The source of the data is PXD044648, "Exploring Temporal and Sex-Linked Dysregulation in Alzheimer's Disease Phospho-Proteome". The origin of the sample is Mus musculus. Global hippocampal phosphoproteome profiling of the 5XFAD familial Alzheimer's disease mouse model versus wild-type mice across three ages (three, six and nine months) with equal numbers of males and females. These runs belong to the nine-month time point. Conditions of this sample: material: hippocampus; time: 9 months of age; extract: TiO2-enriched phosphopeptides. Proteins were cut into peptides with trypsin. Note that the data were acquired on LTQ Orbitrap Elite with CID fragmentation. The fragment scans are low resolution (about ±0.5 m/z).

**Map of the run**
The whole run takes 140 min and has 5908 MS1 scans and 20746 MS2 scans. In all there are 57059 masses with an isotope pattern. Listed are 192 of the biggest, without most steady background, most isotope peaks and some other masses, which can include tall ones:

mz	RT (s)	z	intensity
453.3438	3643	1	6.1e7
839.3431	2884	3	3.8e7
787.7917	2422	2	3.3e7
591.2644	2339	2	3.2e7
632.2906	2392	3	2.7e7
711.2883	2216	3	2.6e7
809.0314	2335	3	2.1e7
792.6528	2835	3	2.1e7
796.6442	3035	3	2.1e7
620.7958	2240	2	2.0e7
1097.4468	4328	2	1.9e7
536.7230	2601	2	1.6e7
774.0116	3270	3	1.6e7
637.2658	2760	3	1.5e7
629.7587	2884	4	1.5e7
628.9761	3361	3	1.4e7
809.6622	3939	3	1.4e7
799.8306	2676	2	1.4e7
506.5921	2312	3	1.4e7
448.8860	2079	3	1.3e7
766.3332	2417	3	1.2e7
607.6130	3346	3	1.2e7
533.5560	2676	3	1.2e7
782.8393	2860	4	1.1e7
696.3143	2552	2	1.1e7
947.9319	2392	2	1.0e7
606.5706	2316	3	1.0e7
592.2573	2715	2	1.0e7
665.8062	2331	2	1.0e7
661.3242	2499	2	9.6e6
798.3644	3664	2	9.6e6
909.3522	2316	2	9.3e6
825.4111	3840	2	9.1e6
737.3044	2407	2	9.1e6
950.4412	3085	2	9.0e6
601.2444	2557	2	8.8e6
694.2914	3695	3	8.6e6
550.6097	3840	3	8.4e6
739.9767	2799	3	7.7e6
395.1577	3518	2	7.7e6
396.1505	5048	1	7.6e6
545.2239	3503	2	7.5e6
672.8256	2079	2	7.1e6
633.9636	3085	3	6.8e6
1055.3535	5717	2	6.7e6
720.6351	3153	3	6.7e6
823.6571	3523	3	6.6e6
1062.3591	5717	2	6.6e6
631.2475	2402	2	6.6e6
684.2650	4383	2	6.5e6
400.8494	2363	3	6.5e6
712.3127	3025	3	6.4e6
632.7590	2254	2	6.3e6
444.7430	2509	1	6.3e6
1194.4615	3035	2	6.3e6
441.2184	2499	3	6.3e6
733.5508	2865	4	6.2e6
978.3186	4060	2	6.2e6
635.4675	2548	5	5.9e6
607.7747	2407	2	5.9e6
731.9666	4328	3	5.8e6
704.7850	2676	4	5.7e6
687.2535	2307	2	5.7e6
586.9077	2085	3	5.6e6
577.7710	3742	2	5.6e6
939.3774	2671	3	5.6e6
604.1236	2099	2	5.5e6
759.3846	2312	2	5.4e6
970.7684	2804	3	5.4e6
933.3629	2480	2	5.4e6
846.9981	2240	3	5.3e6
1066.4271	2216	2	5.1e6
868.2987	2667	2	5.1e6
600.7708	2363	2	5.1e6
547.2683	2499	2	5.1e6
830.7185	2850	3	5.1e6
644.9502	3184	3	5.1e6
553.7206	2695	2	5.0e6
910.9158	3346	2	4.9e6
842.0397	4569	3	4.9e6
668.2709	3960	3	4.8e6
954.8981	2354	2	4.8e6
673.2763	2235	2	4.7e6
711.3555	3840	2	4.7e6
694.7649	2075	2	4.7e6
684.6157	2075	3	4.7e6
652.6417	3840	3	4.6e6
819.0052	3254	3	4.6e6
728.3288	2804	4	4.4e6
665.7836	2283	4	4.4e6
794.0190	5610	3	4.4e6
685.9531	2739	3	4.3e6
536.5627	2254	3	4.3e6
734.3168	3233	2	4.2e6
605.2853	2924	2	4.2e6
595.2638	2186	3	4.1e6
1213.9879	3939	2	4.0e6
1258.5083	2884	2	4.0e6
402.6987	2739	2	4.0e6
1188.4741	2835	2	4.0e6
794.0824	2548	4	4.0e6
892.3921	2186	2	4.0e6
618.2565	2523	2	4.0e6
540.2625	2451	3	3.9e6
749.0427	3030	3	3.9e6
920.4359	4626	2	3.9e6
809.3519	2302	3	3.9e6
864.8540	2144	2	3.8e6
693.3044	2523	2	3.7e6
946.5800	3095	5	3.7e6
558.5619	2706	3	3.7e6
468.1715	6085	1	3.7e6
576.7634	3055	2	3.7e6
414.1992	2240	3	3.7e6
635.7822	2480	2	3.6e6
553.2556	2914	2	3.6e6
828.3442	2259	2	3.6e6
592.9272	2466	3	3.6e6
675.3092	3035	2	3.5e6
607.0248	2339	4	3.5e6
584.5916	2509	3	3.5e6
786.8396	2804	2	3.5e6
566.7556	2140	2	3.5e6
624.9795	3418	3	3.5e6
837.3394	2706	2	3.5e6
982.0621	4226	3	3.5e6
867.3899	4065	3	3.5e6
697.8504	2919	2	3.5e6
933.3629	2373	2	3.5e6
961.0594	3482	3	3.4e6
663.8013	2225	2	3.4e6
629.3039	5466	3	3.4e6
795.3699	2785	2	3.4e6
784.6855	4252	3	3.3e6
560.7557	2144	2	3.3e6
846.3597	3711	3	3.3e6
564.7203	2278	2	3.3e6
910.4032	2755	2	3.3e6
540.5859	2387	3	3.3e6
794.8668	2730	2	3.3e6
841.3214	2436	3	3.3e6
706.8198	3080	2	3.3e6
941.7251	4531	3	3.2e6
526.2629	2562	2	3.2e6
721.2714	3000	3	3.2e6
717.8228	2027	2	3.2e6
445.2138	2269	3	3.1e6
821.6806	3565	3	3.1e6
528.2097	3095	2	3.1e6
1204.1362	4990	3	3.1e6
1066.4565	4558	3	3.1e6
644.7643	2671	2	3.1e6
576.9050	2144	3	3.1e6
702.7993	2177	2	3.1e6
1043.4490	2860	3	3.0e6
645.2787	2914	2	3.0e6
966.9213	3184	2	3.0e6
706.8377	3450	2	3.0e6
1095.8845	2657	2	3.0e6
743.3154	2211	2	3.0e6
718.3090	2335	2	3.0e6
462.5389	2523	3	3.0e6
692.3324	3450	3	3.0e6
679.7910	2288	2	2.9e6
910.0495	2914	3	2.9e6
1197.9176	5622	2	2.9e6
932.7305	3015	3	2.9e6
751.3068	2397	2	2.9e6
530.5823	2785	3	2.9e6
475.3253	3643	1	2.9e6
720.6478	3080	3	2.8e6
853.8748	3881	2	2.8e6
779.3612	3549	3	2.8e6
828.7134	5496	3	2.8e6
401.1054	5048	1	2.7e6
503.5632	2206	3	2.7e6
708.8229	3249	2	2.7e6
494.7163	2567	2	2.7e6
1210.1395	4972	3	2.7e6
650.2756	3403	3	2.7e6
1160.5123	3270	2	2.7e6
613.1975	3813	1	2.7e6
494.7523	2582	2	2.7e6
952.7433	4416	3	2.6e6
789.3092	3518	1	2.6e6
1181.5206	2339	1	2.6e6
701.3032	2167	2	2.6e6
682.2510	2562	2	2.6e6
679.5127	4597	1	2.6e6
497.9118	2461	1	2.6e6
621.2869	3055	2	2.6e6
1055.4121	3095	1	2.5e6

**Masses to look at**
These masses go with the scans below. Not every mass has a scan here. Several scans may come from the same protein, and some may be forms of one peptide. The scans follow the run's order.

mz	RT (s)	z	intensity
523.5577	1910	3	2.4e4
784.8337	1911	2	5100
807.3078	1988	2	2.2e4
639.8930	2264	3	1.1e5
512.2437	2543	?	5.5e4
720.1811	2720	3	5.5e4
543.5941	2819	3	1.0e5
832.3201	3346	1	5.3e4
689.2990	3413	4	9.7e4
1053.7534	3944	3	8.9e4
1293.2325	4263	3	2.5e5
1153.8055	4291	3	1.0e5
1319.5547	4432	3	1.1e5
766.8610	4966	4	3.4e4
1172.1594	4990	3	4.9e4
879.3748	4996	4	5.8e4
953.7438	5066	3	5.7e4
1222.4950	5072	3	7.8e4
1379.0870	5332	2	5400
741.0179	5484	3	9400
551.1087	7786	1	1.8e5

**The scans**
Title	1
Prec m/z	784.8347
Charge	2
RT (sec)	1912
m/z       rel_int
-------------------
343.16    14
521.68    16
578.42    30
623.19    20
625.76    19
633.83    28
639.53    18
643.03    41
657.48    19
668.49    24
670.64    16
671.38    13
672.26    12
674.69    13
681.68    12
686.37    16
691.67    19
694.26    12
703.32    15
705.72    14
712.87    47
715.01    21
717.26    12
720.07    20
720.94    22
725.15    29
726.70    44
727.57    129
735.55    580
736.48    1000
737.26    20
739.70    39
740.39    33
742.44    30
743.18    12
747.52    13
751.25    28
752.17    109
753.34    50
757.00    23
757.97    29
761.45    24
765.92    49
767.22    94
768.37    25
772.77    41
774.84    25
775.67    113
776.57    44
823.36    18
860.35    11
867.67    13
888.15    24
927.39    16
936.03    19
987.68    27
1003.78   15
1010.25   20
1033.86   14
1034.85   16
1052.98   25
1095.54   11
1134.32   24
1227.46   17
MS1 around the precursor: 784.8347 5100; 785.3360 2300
First choice: ADEDKS[+79.9663]DAEGKPAR 99%
Protein: Transcription elongation factor A protein-like 5 (Tceal5, Q8CCT4)
Peak identities:
* 578.42 = y11-H3PO4(2+)
* 643.03 = y12-H3PO4(2+)
* 735.55 = p-H3PO4(2+)
* 775.67 = p-H2O(2+)

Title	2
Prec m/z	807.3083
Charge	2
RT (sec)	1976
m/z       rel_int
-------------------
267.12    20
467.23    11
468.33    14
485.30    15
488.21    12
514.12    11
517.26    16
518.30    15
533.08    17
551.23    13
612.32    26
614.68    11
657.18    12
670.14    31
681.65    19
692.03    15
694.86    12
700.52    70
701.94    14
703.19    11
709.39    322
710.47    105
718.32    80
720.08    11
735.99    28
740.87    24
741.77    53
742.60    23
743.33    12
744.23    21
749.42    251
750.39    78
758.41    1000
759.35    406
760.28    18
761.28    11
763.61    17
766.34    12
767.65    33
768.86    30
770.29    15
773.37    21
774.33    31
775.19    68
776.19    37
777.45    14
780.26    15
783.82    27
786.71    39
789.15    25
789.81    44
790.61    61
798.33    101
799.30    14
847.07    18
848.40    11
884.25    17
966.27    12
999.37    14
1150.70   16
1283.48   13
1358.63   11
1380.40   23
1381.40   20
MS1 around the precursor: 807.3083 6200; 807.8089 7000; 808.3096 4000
First choice: RKSLS[+79.9663]DSES[+79.9663]DDSK 45% or RKSLS[+79.9663]DSESDDS[+79.9663]K 25% or RKS[+79.9663]LSDSES[+79.9663]DDSK 10% or RKS[+79.9663]LSDSESDDS[+79.9663]K 5%
Too few site-determining ions to place the modification firmly.
Protein: Chromobox protein homolog 3 (Cbx3, P23198)
Peak identities (top candidate):
* 267.12 = b2-H2O
* 749.42 = b6-H2O or y7-H3PO4
* 758.41 = p-H3PO4(2+)
* 798.33 = p-H2O(2+)
* 1380.40 = b11
* 1381.40 = b11 isotope

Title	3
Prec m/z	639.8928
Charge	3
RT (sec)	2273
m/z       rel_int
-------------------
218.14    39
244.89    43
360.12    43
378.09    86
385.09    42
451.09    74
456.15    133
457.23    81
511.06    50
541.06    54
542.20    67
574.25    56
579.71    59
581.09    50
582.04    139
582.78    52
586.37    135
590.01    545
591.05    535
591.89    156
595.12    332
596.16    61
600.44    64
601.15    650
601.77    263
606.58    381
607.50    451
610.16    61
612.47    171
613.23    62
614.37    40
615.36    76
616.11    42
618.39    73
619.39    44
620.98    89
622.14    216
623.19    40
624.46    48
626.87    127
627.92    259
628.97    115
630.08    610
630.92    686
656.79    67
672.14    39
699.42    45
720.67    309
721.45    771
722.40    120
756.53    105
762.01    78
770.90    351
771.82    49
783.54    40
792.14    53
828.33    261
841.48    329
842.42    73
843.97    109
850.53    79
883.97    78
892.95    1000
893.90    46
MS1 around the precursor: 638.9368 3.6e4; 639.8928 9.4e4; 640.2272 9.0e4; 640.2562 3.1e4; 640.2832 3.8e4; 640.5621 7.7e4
First choice: RGGGSGGGDES[+79.9663]EGEEVDED 65% or RGGGS[+79.9663]GGGDESEGEEVDED 20%
Too few site-determining ions to place the modification firmly.
Protein: Transcriptional regulator protein Pur-beta (Purb, O35295)
Peak identities (top candidate):
* 360.12 = y3-H2O
* 378.09 = y3
* 586.37 = b8
* 607.50 = p-H3PO4(3+)
* 656.79 = b14(2+)
* 721.45 = b15(2+)
* 770.90 = b16(2+)
* 792.14 = y7
* 828.33 = b17(2+)
* 843.97 = b18-H3PO4(2+)
* 892.95 = b18(2+)

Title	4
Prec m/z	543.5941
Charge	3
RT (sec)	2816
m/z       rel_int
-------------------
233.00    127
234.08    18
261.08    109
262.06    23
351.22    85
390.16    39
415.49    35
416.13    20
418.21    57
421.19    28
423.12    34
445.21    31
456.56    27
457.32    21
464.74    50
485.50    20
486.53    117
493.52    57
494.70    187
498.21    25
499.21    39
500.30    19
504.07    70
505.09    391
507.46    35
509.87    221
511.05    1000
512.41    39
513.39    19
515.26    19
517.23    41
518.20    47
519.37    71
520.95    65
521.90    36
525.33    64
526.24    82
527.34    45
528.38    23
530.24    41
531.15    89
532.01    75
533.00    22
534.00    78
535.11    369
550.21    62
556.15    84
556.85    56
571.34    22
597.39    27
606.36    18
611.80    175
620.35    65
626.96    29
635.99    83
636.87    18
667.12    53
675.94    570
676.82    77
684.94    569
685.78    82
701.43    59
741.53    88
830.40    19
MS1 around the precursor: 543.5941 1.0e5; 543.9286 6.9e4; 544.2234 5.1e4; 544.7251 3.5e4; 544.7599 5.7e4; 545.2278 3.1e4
First choice: FLEQSRS[+79.9663]PSVSPSK 90% or FLEQS[+79.9663]RSPSVSPSK 5%
Too few site-determining ions to place the modification firmly.
Protein: Syndetin (Vps50, Q8CI71)
Peak identities (top candidate):
* 261.08 = b2
* 351.22 = y7(2+)
* 390.16 = b3
* 418.21 = y4
* 494.70 = y13(3+)
* 511.05 = p-H3PO4(3+)
* 517.23 = y5
* 518.20 = b4
* 556.15 = y10(2+)
* 571.34 = y11-H3PO4(2+)
* 620.35 = y11(2+)
* 635.99 = y12-H3PO4(2+)
* 675.94 = y12-H2O(2+)
* 684.94 = y12(2+)
* 701.43 = y7
* 741.53 = y13(2+)
* 830.40 = b7-H3PO4

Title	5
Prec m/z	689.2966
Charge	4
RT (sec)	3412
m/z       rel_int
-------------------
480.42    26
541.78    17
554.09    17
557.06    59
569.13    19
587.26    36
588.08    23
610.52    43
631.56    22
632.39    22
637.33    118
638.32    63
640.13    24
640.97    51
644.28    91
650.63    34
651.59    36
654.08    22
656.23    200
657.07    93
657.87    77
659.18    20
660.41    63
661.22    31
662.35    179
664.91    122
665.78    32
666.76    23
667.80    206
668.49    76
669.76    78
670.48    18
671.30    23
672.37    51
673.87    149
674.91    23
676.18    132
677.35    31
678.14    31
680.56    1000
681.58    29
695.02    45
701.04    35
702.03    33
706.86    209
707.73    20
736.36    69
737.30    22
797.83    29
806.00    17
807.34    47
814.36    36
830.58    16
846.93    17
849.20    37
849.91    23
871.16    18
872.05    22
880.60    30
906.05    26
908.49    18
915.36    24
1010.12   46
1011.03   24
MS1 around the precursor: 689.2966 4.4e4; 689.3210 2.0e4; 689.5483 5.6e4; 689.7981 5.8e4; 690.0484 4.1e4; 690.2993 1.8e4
First choice: HIKEEPLS[+79.9663]EEEPC[+57.0215]TSTAVPS[+79.9663]PEK 65% or HIKEEPLSEEEPC[+57.0215]TS[+79.9663]TAVPS[+79.9663]PEK 15% or HIKEEPLSEEEPC[+57.0215]T[+79.9663]STAVPS[+79.9663]PEK 10%
Too few site-determining ions to place the modification firmly.
Protein: Nucleolar protein 58 (Nop58, Q6DFW4)
Peak identities (top candidate):
* 637.33 = y5 or b5
* 664.91 = p-H3PO4(4+)
* 673.87 = b17(3+)
* 706.86 = b18(3+)
* 736.36 = y6
* 737.30 = y6 isotope
* 807.34 = y7

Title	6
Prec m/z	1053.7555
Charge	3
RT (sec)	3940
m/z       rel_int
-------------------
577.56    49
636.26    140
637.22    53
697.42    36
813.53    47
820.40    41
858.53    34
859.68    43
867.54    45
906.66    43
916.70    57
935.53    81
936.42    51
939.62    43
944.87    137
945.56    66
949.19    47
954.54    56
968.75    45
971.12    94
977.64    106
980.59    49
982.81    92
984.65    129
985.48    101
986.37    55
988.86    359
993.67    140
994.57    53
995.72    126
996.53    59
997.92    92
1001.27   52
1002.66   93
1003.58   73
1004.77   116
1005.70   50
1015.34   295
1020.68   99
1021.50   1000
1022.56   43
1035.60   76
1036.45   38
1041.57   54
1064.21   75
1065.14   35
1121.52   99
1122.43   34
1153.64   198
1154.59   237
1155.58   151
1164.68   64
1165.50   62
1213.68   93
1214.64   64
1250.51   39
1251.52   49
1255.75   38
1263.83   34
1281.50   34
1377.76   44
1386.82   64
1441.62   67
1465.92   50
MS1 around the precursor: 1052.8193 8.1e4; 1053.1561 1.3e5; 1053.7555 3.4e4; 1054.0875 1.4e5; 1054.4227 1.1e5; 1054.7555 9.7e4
First choice: ASAPEKLS[+79.9663]DGEYIS[+79.9663]DGEEGEDAITGDTDK 70% or AS[+79.9663]APEKLSDGEYIS[+79.9663]DGEEGEDAITGDTDK 25%
Too few site-determining ions to place the modification firmly.
Protein: 480-kDa ankyrinG (Ank3, W6PPR4)
Peak identities (top candidate):
* 636.26 = y6
* 637.22 = y6 isotope
* 697.42 = b7
* 813.53 = b15-H3PO4(2+)
* 820.40 = y8
* 867.54 = y17-H3PO4(2+)
* 906.66 = b17-H3PO4(2+)
* 935.53 = y9
* 936.42 = y9 isotope
* 971.12 = b18-H3PO4(2+)
* 977.64 = y26(3+)
* 988.86 = y18-H2O(2+)
* 997.92 = y18(2+)
* 1021.50 = p-H3PO4(3+)
* 1064.21 = b20-H3PO4(2+)
* 1121.52 = y11
* 1122.43 = y11 isotope
* 1213.68 = b23-H3PO4(2+)
* 1250.51 = y12
* 1441.62 = b13

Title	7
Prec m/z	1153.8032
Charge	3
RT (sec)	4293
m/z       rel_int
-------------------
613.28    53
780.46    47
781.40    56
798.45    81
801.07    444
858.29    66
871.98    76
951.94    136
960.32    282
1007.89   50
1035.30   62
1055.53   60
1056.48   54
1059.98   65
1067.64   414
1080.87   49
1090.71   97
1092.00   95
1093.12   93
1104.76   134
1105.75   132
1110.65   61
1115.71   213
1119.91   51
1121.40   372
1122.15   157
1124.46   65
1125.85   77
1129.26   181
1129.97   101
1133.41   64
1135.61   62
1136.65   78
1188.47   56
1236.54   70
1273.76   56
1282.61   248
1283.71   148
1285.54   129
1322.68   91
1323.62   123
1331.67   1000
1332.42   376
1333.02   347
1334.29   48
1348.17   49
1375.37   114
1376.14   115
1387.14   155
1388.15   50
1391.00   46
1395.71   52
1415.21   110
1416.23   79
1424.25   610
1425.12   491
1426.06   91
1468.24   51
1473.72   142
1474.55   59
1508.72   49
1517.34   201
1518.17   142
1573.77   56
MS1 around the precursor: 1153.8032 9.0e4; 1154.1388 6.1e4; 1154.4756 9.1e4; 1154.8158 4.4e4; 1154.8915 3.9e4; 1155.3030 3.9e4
First choice: IALESVGQPEEQM[+15.9949]ESGNC[+57.0215]SGGDDDWTHLSS[+79.9663]K 30% or IALESVGQPEEQM[+15.9949]ESGNC[+57.0215]SGGDDDWTHLS[+79.9663]SK 20% or IALESVGQPEEQM[+15.9949]ESGNC[+57.0215]S[+79.9663]GGDDDWTHLSSK 20% or IALESVGQPEEQM[+15.9949]ES[+79.9663]GNC[+57.0215]SGGDDDWTHLSSK 15% or something else 15%
Too few site-determining ions to place the modification firmly.
Protein: Sequestosome-1 (Sqstm1, Q64337), if the peptide is right
Peak identities (top candidate):
* 613.28 = b6
* 780.46 = b8-H2O
* 781.40 = b8-NH3
* 798.45 = b8
* 951.94 = y17(2+)
* 1121.40 = p-H3PO4(3+)
* 1135.61 = b11-H2O
* 1322.68 = y23-H2O(2+) or y11-H2O
* 1331.67 = y23(2+)
* 1375.37 = y25-H3PO4(2+)
* 1395.71 = y24(2+)
* 1415.21 = y25-H2O(2+)
* 1424.25 = y25(2+)
* 1468.24 = y27-H3PO4(2+)
* 1473.72 = y26(2+) or b27(2+)
* 1517.34 = y27(2+)
* 1573.77 = b29(2+)

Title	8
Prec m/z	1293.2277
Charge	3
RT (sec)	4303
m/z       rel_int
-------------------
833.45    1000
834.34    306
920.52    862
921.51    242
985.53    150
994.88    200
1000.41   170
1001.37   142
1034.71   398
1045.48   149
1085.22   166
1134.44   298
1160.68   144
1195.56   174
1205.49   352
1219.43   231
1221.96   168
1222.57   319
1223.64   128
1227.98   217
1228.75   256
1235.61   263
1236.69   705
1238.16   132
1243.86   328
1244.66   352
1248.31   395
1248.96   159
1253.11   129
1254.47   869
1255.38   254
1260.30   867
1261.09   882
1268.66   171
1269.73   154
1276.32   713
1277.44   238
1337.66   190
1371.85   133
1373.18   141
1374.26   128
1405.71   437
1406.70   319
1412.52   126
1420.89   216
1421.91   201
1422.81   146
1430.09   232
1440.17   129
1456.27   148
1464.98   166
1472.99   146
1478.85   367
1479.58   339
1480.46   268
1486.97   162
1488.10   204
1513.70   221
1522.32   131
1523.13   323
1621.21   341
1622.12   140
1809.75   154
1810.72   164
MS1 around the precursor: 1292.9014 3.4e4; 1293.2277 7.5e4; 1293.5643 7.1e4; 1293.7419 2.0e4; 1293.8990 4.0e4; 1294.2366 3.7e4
First choice: APSPEPPTEEVAAETNST[+79.9663]PDDLEAQDALSPETTEEK selected as M+2 45% or APSPEPPTEEVAAETNS[+79.9663]TPDDLEAQDALSPETTEEK selected as M+2 20% or APSPEPPTEEVAAETNST[+79.9663]PDDLEAQ[+0.9840]DALSPETTEEK selected as M+1 10% or APSPEPPTEEVAAETN[+0.9840]ST[+79.9663]PDDLEAQDALSPETTEEK selected as M+1 10% or something else 15%
Protein: NCK-interacting protein with SH3 domain (Nckipsd, Q9ESJ4)
Peak identities (top candidate):
* 833.45 = y7
* 834.34 = y7 isotope
* 920.52 = y8
* 921.51 = y8 isotope
* 994.88 = y18(2+)
* 1085.22 = y19(2+)
* 1134.44 = b11
* 1205.49 = b12
* 1219.43 = y11
* 1260.30 = p-H3PO4(3+)
* 1337.66 = b26-H3PO4(2+)
* 1371.85 = y25(2+)
* 1373.18 = b27-H3PO4(2+)
* 1405.71 = b14
* 1406.70 = b14 isotope
* 1430.09 = b28-H3PO4(2+)
* 1478.85 = b28(2+)

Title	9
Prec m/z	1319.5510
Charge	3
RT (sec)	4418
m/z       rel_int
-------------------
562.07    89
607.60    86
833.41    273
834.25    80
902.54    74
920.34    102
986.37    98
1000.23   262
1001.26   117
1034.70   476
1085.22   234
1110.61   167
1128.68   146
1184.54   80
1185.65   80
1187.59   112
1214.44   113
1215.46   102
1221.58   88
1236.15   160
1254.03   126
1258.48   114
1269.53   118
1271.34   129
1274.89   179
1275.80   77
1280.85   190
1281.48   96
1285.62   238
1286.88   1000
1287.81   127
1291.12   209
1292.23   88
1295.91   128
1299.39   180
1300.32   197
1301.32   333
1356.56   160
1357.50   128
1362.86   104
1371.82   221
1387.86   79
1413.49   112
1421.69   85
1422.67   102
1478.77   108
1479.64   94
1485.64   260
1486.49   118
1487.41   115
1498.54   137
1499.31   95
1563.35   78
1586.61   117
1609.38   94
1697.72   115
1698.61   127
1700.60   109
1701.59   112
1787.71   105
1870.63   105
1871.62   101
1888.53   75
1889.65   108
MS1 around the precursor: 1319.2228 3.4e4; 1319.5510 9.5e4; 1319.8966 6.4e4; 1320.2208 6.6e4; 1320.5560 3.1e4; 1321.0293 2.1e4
First choice: APS[+79.9663]PEPPTEEVAAETNSTPDDLEAQDALS[+79.9663]PETTEEK selected as M+1 85% or something else 15%
Protein: NCK-interacting protein with SH3 domain (Nckipsd, Q9ESJ4)
Peak identities:
* 562.07 = b5
* 833.41 = y7
* 834.25 = y7 isotope
* 902.54 = y8-H3PO4
* 986.37 = b9
* 1000.23 = y8
* 1001.26 = y8 isotope
* 1034.70 = y18(2+)
* 1085.22 = y19(2+)
* 1128.68 = y20(2+)
* 1184.54 = y10
* 1187.59 = b12-H3PO4
* 1214.44 = b11
* 1215.46 = b11 isotope
* 1236.15 = y22(2+)
* 1258.48 = b13-H3PO4
* 1281.48 = y11-H2O
* 1285.62 = b12
* 1286.88 = p-H3PO4(3+)
* 1299.39 = y11
* 1356.56 = b13
* 1357.50 = b13 isotope
* 1371.82 = y25(2+)
* 1387.86 = b14-H3PO4
* 1478.77 = b28(2+)
* 1485.64 = b14 or y27(2+)
* 1498.54 = y13
* 1586.61 = b15
* 1697.72 = y31(2+)
* 1700.60 = b16
* 1701.59 = b16 isotope
* 1787.71 = b17
* 1888.53 = b18
* 1889.65 = b18 isotope

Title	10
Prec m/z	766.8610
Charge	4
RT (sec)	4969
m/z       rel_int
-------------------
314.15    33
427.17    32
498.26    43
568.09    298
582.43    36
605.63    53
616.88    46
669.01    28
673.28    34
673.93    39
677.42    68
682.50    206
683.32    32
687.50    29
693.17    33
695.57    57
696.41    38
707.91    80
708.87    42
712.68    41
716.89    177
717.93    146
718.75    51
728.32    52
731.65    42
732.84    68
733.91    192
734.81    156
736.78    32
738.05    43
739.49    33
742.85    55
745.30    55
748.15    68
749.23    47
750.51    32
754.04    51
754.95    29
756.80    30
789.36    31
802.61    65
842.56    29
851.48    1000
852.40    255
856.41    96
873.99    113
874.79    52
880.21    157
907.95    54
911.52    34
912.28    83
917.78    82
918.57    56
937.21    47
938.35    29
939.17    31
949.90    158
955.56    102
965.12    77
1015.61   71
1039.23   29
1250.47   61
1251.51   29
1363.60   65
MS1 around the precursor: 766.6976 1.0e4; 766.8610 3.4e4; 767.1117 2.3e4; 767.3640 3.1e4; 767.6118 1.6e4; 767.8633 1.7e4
First choice: SLLLADSN[+0.9840]GYTNLPDVVQPSHSPTENS[+79.9663]K 75% or SLLLADSNGYTN[+0.9840]LPDVVQPSHSPTENS[+79.9663]K 10% or something else 15%
Protein: Misshapen-like kinase 1 (Mink1, Q9JM52)
Peak identities (top candidate):
* 427.17 = b4
* 498.26 = b5
* 568.09 = y15(3+)
* 682.50 = b13(2+) or b7-H2O
* 754.04 = y14-H3PO4(2+)
* 851.48 = y15(2+)
* 856.41 = y23(3+)
* 880.21 = y24(3+)
* 907.95 = y16(2+)
* 917.78 = y25(3+)
* 955.56 = y26(3+)
* 965.12 = y17(2+)
* 1015.61 = y18(2+)
* 1250.47 = b12
* 1251.51 = b12 isotope
* 1363.60 = b13

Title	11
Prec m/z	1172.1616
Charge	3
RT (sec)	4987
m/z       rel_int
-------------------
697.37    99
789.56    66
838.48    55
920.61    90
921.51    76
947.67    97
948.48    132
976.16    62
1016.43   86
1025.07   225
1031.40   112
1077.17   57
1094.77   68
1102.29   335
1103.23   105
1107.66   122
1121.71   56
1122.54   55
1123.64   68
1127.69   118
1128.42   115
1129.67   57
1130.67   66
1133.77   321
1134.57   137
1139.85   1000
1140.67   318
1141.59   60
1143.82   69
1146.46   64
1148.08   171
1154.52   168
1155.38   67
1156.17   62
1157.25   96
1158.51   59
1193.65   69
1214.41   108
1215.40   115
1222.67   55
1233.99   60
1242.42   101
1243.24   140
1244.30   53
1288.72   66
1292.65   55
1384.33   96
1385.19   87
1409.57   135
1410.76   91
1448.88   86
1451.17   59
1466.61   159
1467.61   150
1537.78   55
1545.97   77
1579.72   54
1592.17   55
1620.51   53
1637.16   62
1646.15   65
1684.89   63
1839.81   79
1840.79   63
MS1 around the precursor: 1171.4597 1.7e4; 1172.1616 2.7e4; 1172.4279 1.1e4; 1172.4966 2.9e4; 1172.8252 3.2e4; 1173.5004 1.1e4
First choice: HSAESSTSEDNS[+79.9663]PEHPYLPLVTDEDSWYNK 90%
Protein: RUN domain-containing protein 3A (Rundc3a, O08576)
Peak identities:
* 697.37 = y5
* 789.56 = b15-H3PO4(2+)
* 920.61 = y15(2+)
* 976.16 = b18-H3PO4(2+)
* 1031.40 = b10
* 1102.29 = y18(2+)
* 1128.42 = b11-NH3
* 1130.67 = b21-H3PO4(2+)
* 1139.85 = p-H3PO4(3+)
* 1157.25 = y9
* 1193.65 = y20-H3PO4(2+)
* 1214.41 = b12-H3PO4
* 1242.42 = y20(2+)
* 1409.57 = b13 or b25(2+)
* 1466.61 = y12
* 1467.61 = y12 isotope
* 1579.72 = y13
* 1684.89 = b29(2+)
* 1839.81 = y15
* 1840.79 = y15 isotope

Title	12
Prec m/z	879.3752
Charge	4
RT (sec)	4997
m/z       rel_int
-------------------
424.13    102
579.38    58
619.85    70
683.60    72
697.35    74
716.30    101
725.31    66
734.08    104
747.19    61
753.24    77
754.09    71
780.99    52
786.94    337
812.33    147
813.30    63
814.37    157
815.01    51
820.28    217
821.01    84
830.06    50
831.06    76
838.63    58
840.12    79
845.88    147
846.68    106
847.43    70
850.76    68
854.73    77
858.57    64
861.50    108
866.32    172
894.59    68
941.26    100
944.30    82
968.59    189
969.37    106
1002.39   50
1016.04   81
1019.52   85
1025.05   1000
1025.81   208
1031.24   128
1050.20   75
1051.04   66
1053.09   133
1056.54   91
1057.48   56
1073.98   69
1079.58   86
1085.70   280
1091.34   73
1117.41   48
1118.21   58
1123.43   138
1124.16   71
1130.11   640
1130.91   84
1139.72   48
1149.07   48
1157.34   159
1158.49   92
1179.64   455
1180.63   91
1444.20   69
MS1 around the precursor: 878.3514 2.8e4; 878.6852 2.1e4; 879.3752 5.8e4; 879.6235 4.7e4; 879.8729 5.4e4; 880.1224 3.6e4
The same neutral mass as scan 11, in a different charge state and at about the same time. Shared peaks include scan 11's b10, y5 and y9.
First choice: HSAESSTSEDNS[+79.9663]PEHPYLPLVTDEDSWYNK 85% or HSAESSTSEDNSPEHPY[+79.9663]LPLVTDEDSWYNK 5%
Too few site-determining ions to place the modification firmly.
Protein: RUN domain-containing protein 3A (Rundc3a, O08576)
Peak identities (top candidate):
* 424.13 = y3
* 697.35 = y5
* 786.94 = b21(3+)
* 812.33 = y6
* 813.30 = y6 isotope
* 820.28 = b22(3+)
* 941.26 = y7
* 968.59 = b17(2+)
* 1025.05 = b18(2+)
* 1031.24 = b10
* 1085.70 = b28(3+)
* 1123.43 = b29(3+)
* 1130.11 = b20(2+)
* 1157.34 = y9
* 1158.49 = y9 isotope
* 1179.64 = b21(2+)

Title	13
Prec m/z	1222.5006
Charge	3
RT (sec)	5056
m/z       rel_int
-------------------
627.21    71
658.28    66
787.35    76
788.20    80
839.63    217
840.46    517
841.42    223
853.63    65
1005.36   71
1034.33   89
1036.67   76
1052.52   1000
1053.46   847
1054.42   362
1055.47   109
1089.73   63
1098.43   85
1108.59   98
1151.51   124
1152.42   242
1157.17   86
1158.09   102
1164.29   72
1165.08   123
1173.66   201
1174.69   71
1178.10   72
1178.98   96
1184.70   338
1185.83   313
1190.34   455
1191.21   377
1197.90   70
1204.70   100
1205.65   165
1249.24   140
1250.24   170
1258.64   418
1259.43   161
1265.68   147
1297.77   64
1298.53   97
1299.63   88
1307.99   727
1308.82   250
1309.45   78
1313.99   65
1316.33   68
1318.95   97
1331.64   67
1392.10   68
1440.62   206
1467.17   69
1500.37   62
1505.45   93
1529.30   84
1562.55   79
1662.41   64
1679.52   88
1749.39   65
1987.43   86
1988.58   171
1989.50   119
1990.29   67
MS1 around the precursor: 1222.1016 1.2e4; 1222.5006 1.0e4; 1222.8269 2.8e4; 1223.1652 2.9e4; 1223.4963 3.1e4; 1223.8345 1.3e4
First choice: none found

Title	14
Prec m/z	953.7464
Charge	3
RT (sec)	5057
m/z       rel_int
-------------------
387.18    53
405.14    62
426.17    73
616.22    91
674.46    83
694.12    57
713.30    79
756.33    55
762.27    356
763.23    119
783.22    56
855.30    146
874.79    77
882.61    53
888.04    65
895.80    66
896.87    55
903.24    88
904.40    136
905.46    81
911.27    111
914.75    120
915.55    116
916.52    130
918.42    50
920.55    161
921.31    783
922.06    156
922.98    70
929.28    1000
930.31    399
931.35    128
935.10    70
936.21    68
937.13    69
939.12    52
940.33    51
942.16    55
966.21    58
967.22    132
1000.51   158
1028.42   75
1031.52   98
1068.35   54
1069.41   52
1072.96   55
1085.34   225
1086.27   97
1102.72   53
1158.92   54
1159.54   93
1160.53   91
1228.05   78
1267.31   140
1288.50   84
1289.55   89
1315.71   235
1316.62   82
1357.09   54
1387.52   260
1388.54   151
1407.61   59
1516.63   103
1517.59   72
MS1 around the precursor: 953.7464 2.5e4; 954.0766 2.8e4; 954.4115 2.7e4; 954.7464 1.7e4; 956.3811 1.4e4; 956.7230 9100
First choice: TQPVTFDEIQEVEEEGVS[+79.9663]PMEEEK 99%
Protein: Uncharacterized protein C11orf96 homolog (Ag2, Q3UPL5)
Peak identities:
* 387.18 = y3-H2O
* 405.14 = y3
* 426.17 = b4
* 762.27 = y6
* 763.23 = y6 isotope
* 888.04 = b15(2+)
* 911.27 = y7-H2O
* 914.75 = y15(2+)
* 916.52 = b16(2+)
* 918.42 = b8
* 921.31 = p-H3PO4(3+)
* 929.28 = y7
* 930.31 = y7 isotope
* 1000.51 = b18-H3PO4(2+)
* 1028.42 = y8
* 1031.52 = b9
* 1068.35 = y9-NH3
* 1085.34 = y9
* 1086.27 = y9 isotope
* 1159.54 = b10
* 1228.05 = b21(2+)
* 1267.31 = y21(2+)
* 1288.50 = b11
* 1315.71 = y22(2+)
* 1357.09 = b23(2+)
* 1387.52 = b12
* 1388.54 = b12 isotope
* 1516.63 = b13
* 1517.59 = b13 isotope

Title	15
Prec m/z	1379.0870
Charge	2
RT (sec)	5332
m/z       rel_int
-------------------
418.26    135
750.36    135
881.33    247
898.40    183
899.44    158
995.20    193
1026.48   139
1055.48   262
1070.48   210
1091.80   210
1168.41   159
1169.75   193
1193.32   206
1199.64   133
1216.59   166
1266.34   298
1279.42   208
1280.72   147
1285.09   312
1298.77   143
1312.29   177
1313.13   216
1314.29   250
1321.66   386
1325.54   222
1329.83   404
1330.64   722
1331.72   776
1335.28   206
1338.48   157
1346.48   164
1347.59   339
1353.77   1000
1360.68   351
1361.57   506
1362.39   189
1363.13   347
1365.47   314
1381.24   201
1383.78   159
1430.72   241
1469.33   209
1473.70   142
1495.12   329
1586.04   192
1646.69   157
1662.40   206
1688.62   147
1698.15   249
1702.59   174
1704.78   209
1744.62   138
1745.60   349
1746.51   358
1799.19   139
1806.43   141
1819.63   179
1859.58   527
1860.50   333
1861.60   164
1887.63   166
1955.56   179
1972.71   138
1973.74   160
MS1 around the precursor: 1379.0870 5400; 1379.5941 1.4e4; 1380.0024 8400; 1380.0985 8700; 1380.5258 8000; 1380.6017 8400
First choice: NEDLAELLNGM[+15.9949]DEELDS[+79.9663]PEELGTK 85% or something else 15%
Protein: 480-kDa ankyrinG (Ank3, W6PPR4)
Peak identities:
* 418.26 = y4
* 881.33 = b8-NH3
* 898.40 = b8
* 1055.48 = y9
* 1070.48 = y10-H3PO4
* 1168.41 = y10
* 1199.64 = y11-H3PO4 or b11-NH3
* 1216.59 = b11
* 1329.83 = p-H3PO4(2+)
* 1331.72 = b12
* 1688.62 = y14
* 1702.59 = b15
* 1745.60 = y15
* 1746.51 = y15 isotope
* 1859.58 = y16
* 1860.50 = y16 isotope
* 1972.71 = y17
* 1973.74 = y17 isotope

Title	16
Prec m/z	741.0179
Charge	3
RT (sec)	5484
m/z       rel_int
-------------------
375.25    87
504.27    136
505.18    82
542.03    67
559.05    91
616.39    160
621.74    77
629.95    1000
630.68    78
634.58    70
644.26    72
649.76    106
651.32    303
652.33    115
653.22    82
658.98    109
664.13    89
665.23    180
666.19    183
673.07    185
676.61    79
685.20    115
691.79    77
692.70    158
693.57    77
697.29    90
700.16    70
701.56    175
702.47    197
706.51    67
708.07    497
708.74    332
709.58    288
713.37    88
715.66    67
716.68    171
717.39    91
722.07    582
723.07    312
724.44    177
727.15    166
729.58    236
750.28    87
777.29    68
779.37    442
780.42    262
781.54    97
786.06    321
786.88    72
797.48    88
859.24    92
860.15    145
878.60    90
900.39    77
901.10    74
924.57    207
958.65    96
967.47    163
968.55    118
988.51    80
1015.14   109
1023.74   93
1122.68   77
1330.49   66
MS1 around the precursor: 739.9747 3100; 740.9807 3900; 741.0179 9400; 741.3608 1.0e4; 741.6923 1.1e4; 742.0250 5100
First choice: [-17.0265]-QGLKS[+79.9663]PPESLNDLGAFESLR 75% or [-17.0265]-QGLKSPPES[+79.9663]LNDLGAFESLR 10%
Too few site-determining ions to place the modification firmly.
Protein: Syndetin (Vps50, Q8CI71)
Peak identities (top candidate):
* 375.25 = y3
* 504.27 = y4
* 559.05 = b11-H3PO4(2+) or b5-H2O
* 616.39 = b12-H3PO4(2+)
* 651.32 = y5
* 652.33 = y5 isotope
* 665.23 = b12(2+)
* 673.07 = b13-H3PO4(2+)
* 685.20 = y18(3+)
* 701.56 = b14-H3PO4(2+)
* 708.07 = p-H3PO4(3+)
* 722.07 = b13(2+)
* 750.28 = b14(2+)
* 779.37 = y7
* 780.42 = y7 isotope
* 786.06 = b15(2+)
* 859.24 = b16(2+)
* 900.39 = b8
* 958.65 = b18-H2O(2+)
* 967.47 = b18(2+)
* 1015.14 = b19-H2O(2+)

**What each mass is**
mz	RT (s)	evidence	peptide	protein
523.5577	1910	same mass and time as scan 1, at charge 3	ADEDKS[+79.9663]DAEGKPAR	Tceal5
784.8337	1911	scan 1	ADEDKS[+79.9663]DAEGKPAR	Tceal5
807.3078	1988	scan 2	RKSLS[+79.9663]DSES[+79.9663]DDSK (site uncertain)	Cbx3
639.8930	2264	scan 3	RGGGSGGGDES[+79.9663]EGEEVDED (site uncertain)	Purb
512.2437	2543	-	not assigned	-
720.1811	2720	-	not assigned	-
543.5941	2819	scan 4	FLEQSRS[+79.9663]PSVSPSK (site uncertain)	Vps50
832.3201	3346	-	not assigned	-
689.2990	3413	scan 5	HIKEEPLS[+79.9663]EEEPC[+57.0215]TSTAVPS[+79.9663]PEK (site uncertain)	Nop58
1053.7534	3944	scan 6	ASAPEKLS[+79.9663]DGEYIS[+79.9663]DGEEGEDAITGDTDK (site uncertain)	Ank3
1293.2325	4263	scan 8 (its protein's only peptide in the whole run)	APSPEPPTEEVAAETNST[+79.9663]PDDLEAQDALSPETTEEK selected as M+2 (modification uncertain)	Nckipsd (rests on one peptide)
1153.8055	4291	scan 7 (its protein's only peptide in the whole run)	IALESVGQPEEQM[+15.9949]ESGNC[+57.0215]SGGDDDWTHLSS[+79.9663]K (only a guess)	Sqstm1, if the peptide is right (rests on one peptide)
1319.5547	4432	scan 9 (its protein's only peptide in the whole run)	APS[+79.9663]PEPPTEEVAAETNSTPDDLEAQDALS[+79.9663]PETTEEK selected as M+1	Nckipsd (rests on one peptide)
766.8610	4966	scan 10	SLLLADSN[+0.9840]GYTNLPDVVQPSHSPTENS[+79.9663]K (uncertain)	Mink1
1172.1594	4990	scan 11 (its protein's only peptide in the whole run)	HSAESSTSEDNS[+79.9663]PEHPYLPLVTDEDSWYNK	Rundc3a (rests on one peptide)
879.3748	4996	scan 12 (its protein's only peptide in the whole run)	HSAESSTSEDNS[+79.9663]PEHPYLPLVTDEDSWYNK (site uncertain)	Rundc3a (rests on one peptide)
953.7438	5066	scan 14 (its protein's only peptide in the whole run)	TQPVTFDEIQEVEEEGVS[+79.9663]PMEEEK	Ag2 (rests on one peptide)
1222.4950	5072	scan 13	not assigned	-
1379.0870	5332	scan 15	NEDLAELLNGM[+15.9949]DEELDS[+79.9663]PEELGTK	Ank3
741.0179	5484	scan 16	[-17.0265]-QGLKS[+79.9663]PPESLNDLGAFESLR (site uncertain)	Vps50
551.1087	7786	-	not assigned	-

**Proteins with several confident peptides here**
- Scans 4 and 16: 2 peptides of Syndetin (Vps50, Q8CI71). These scans cover residues 11-30 and 488-501 of its 964 residues.
- Scans 6 and 15: 2 peptides of 480-kDa ankyrinG (Ank3, W6PPR4). These scans cover residues 854-882 and 1097-1120 of its 4332 residues.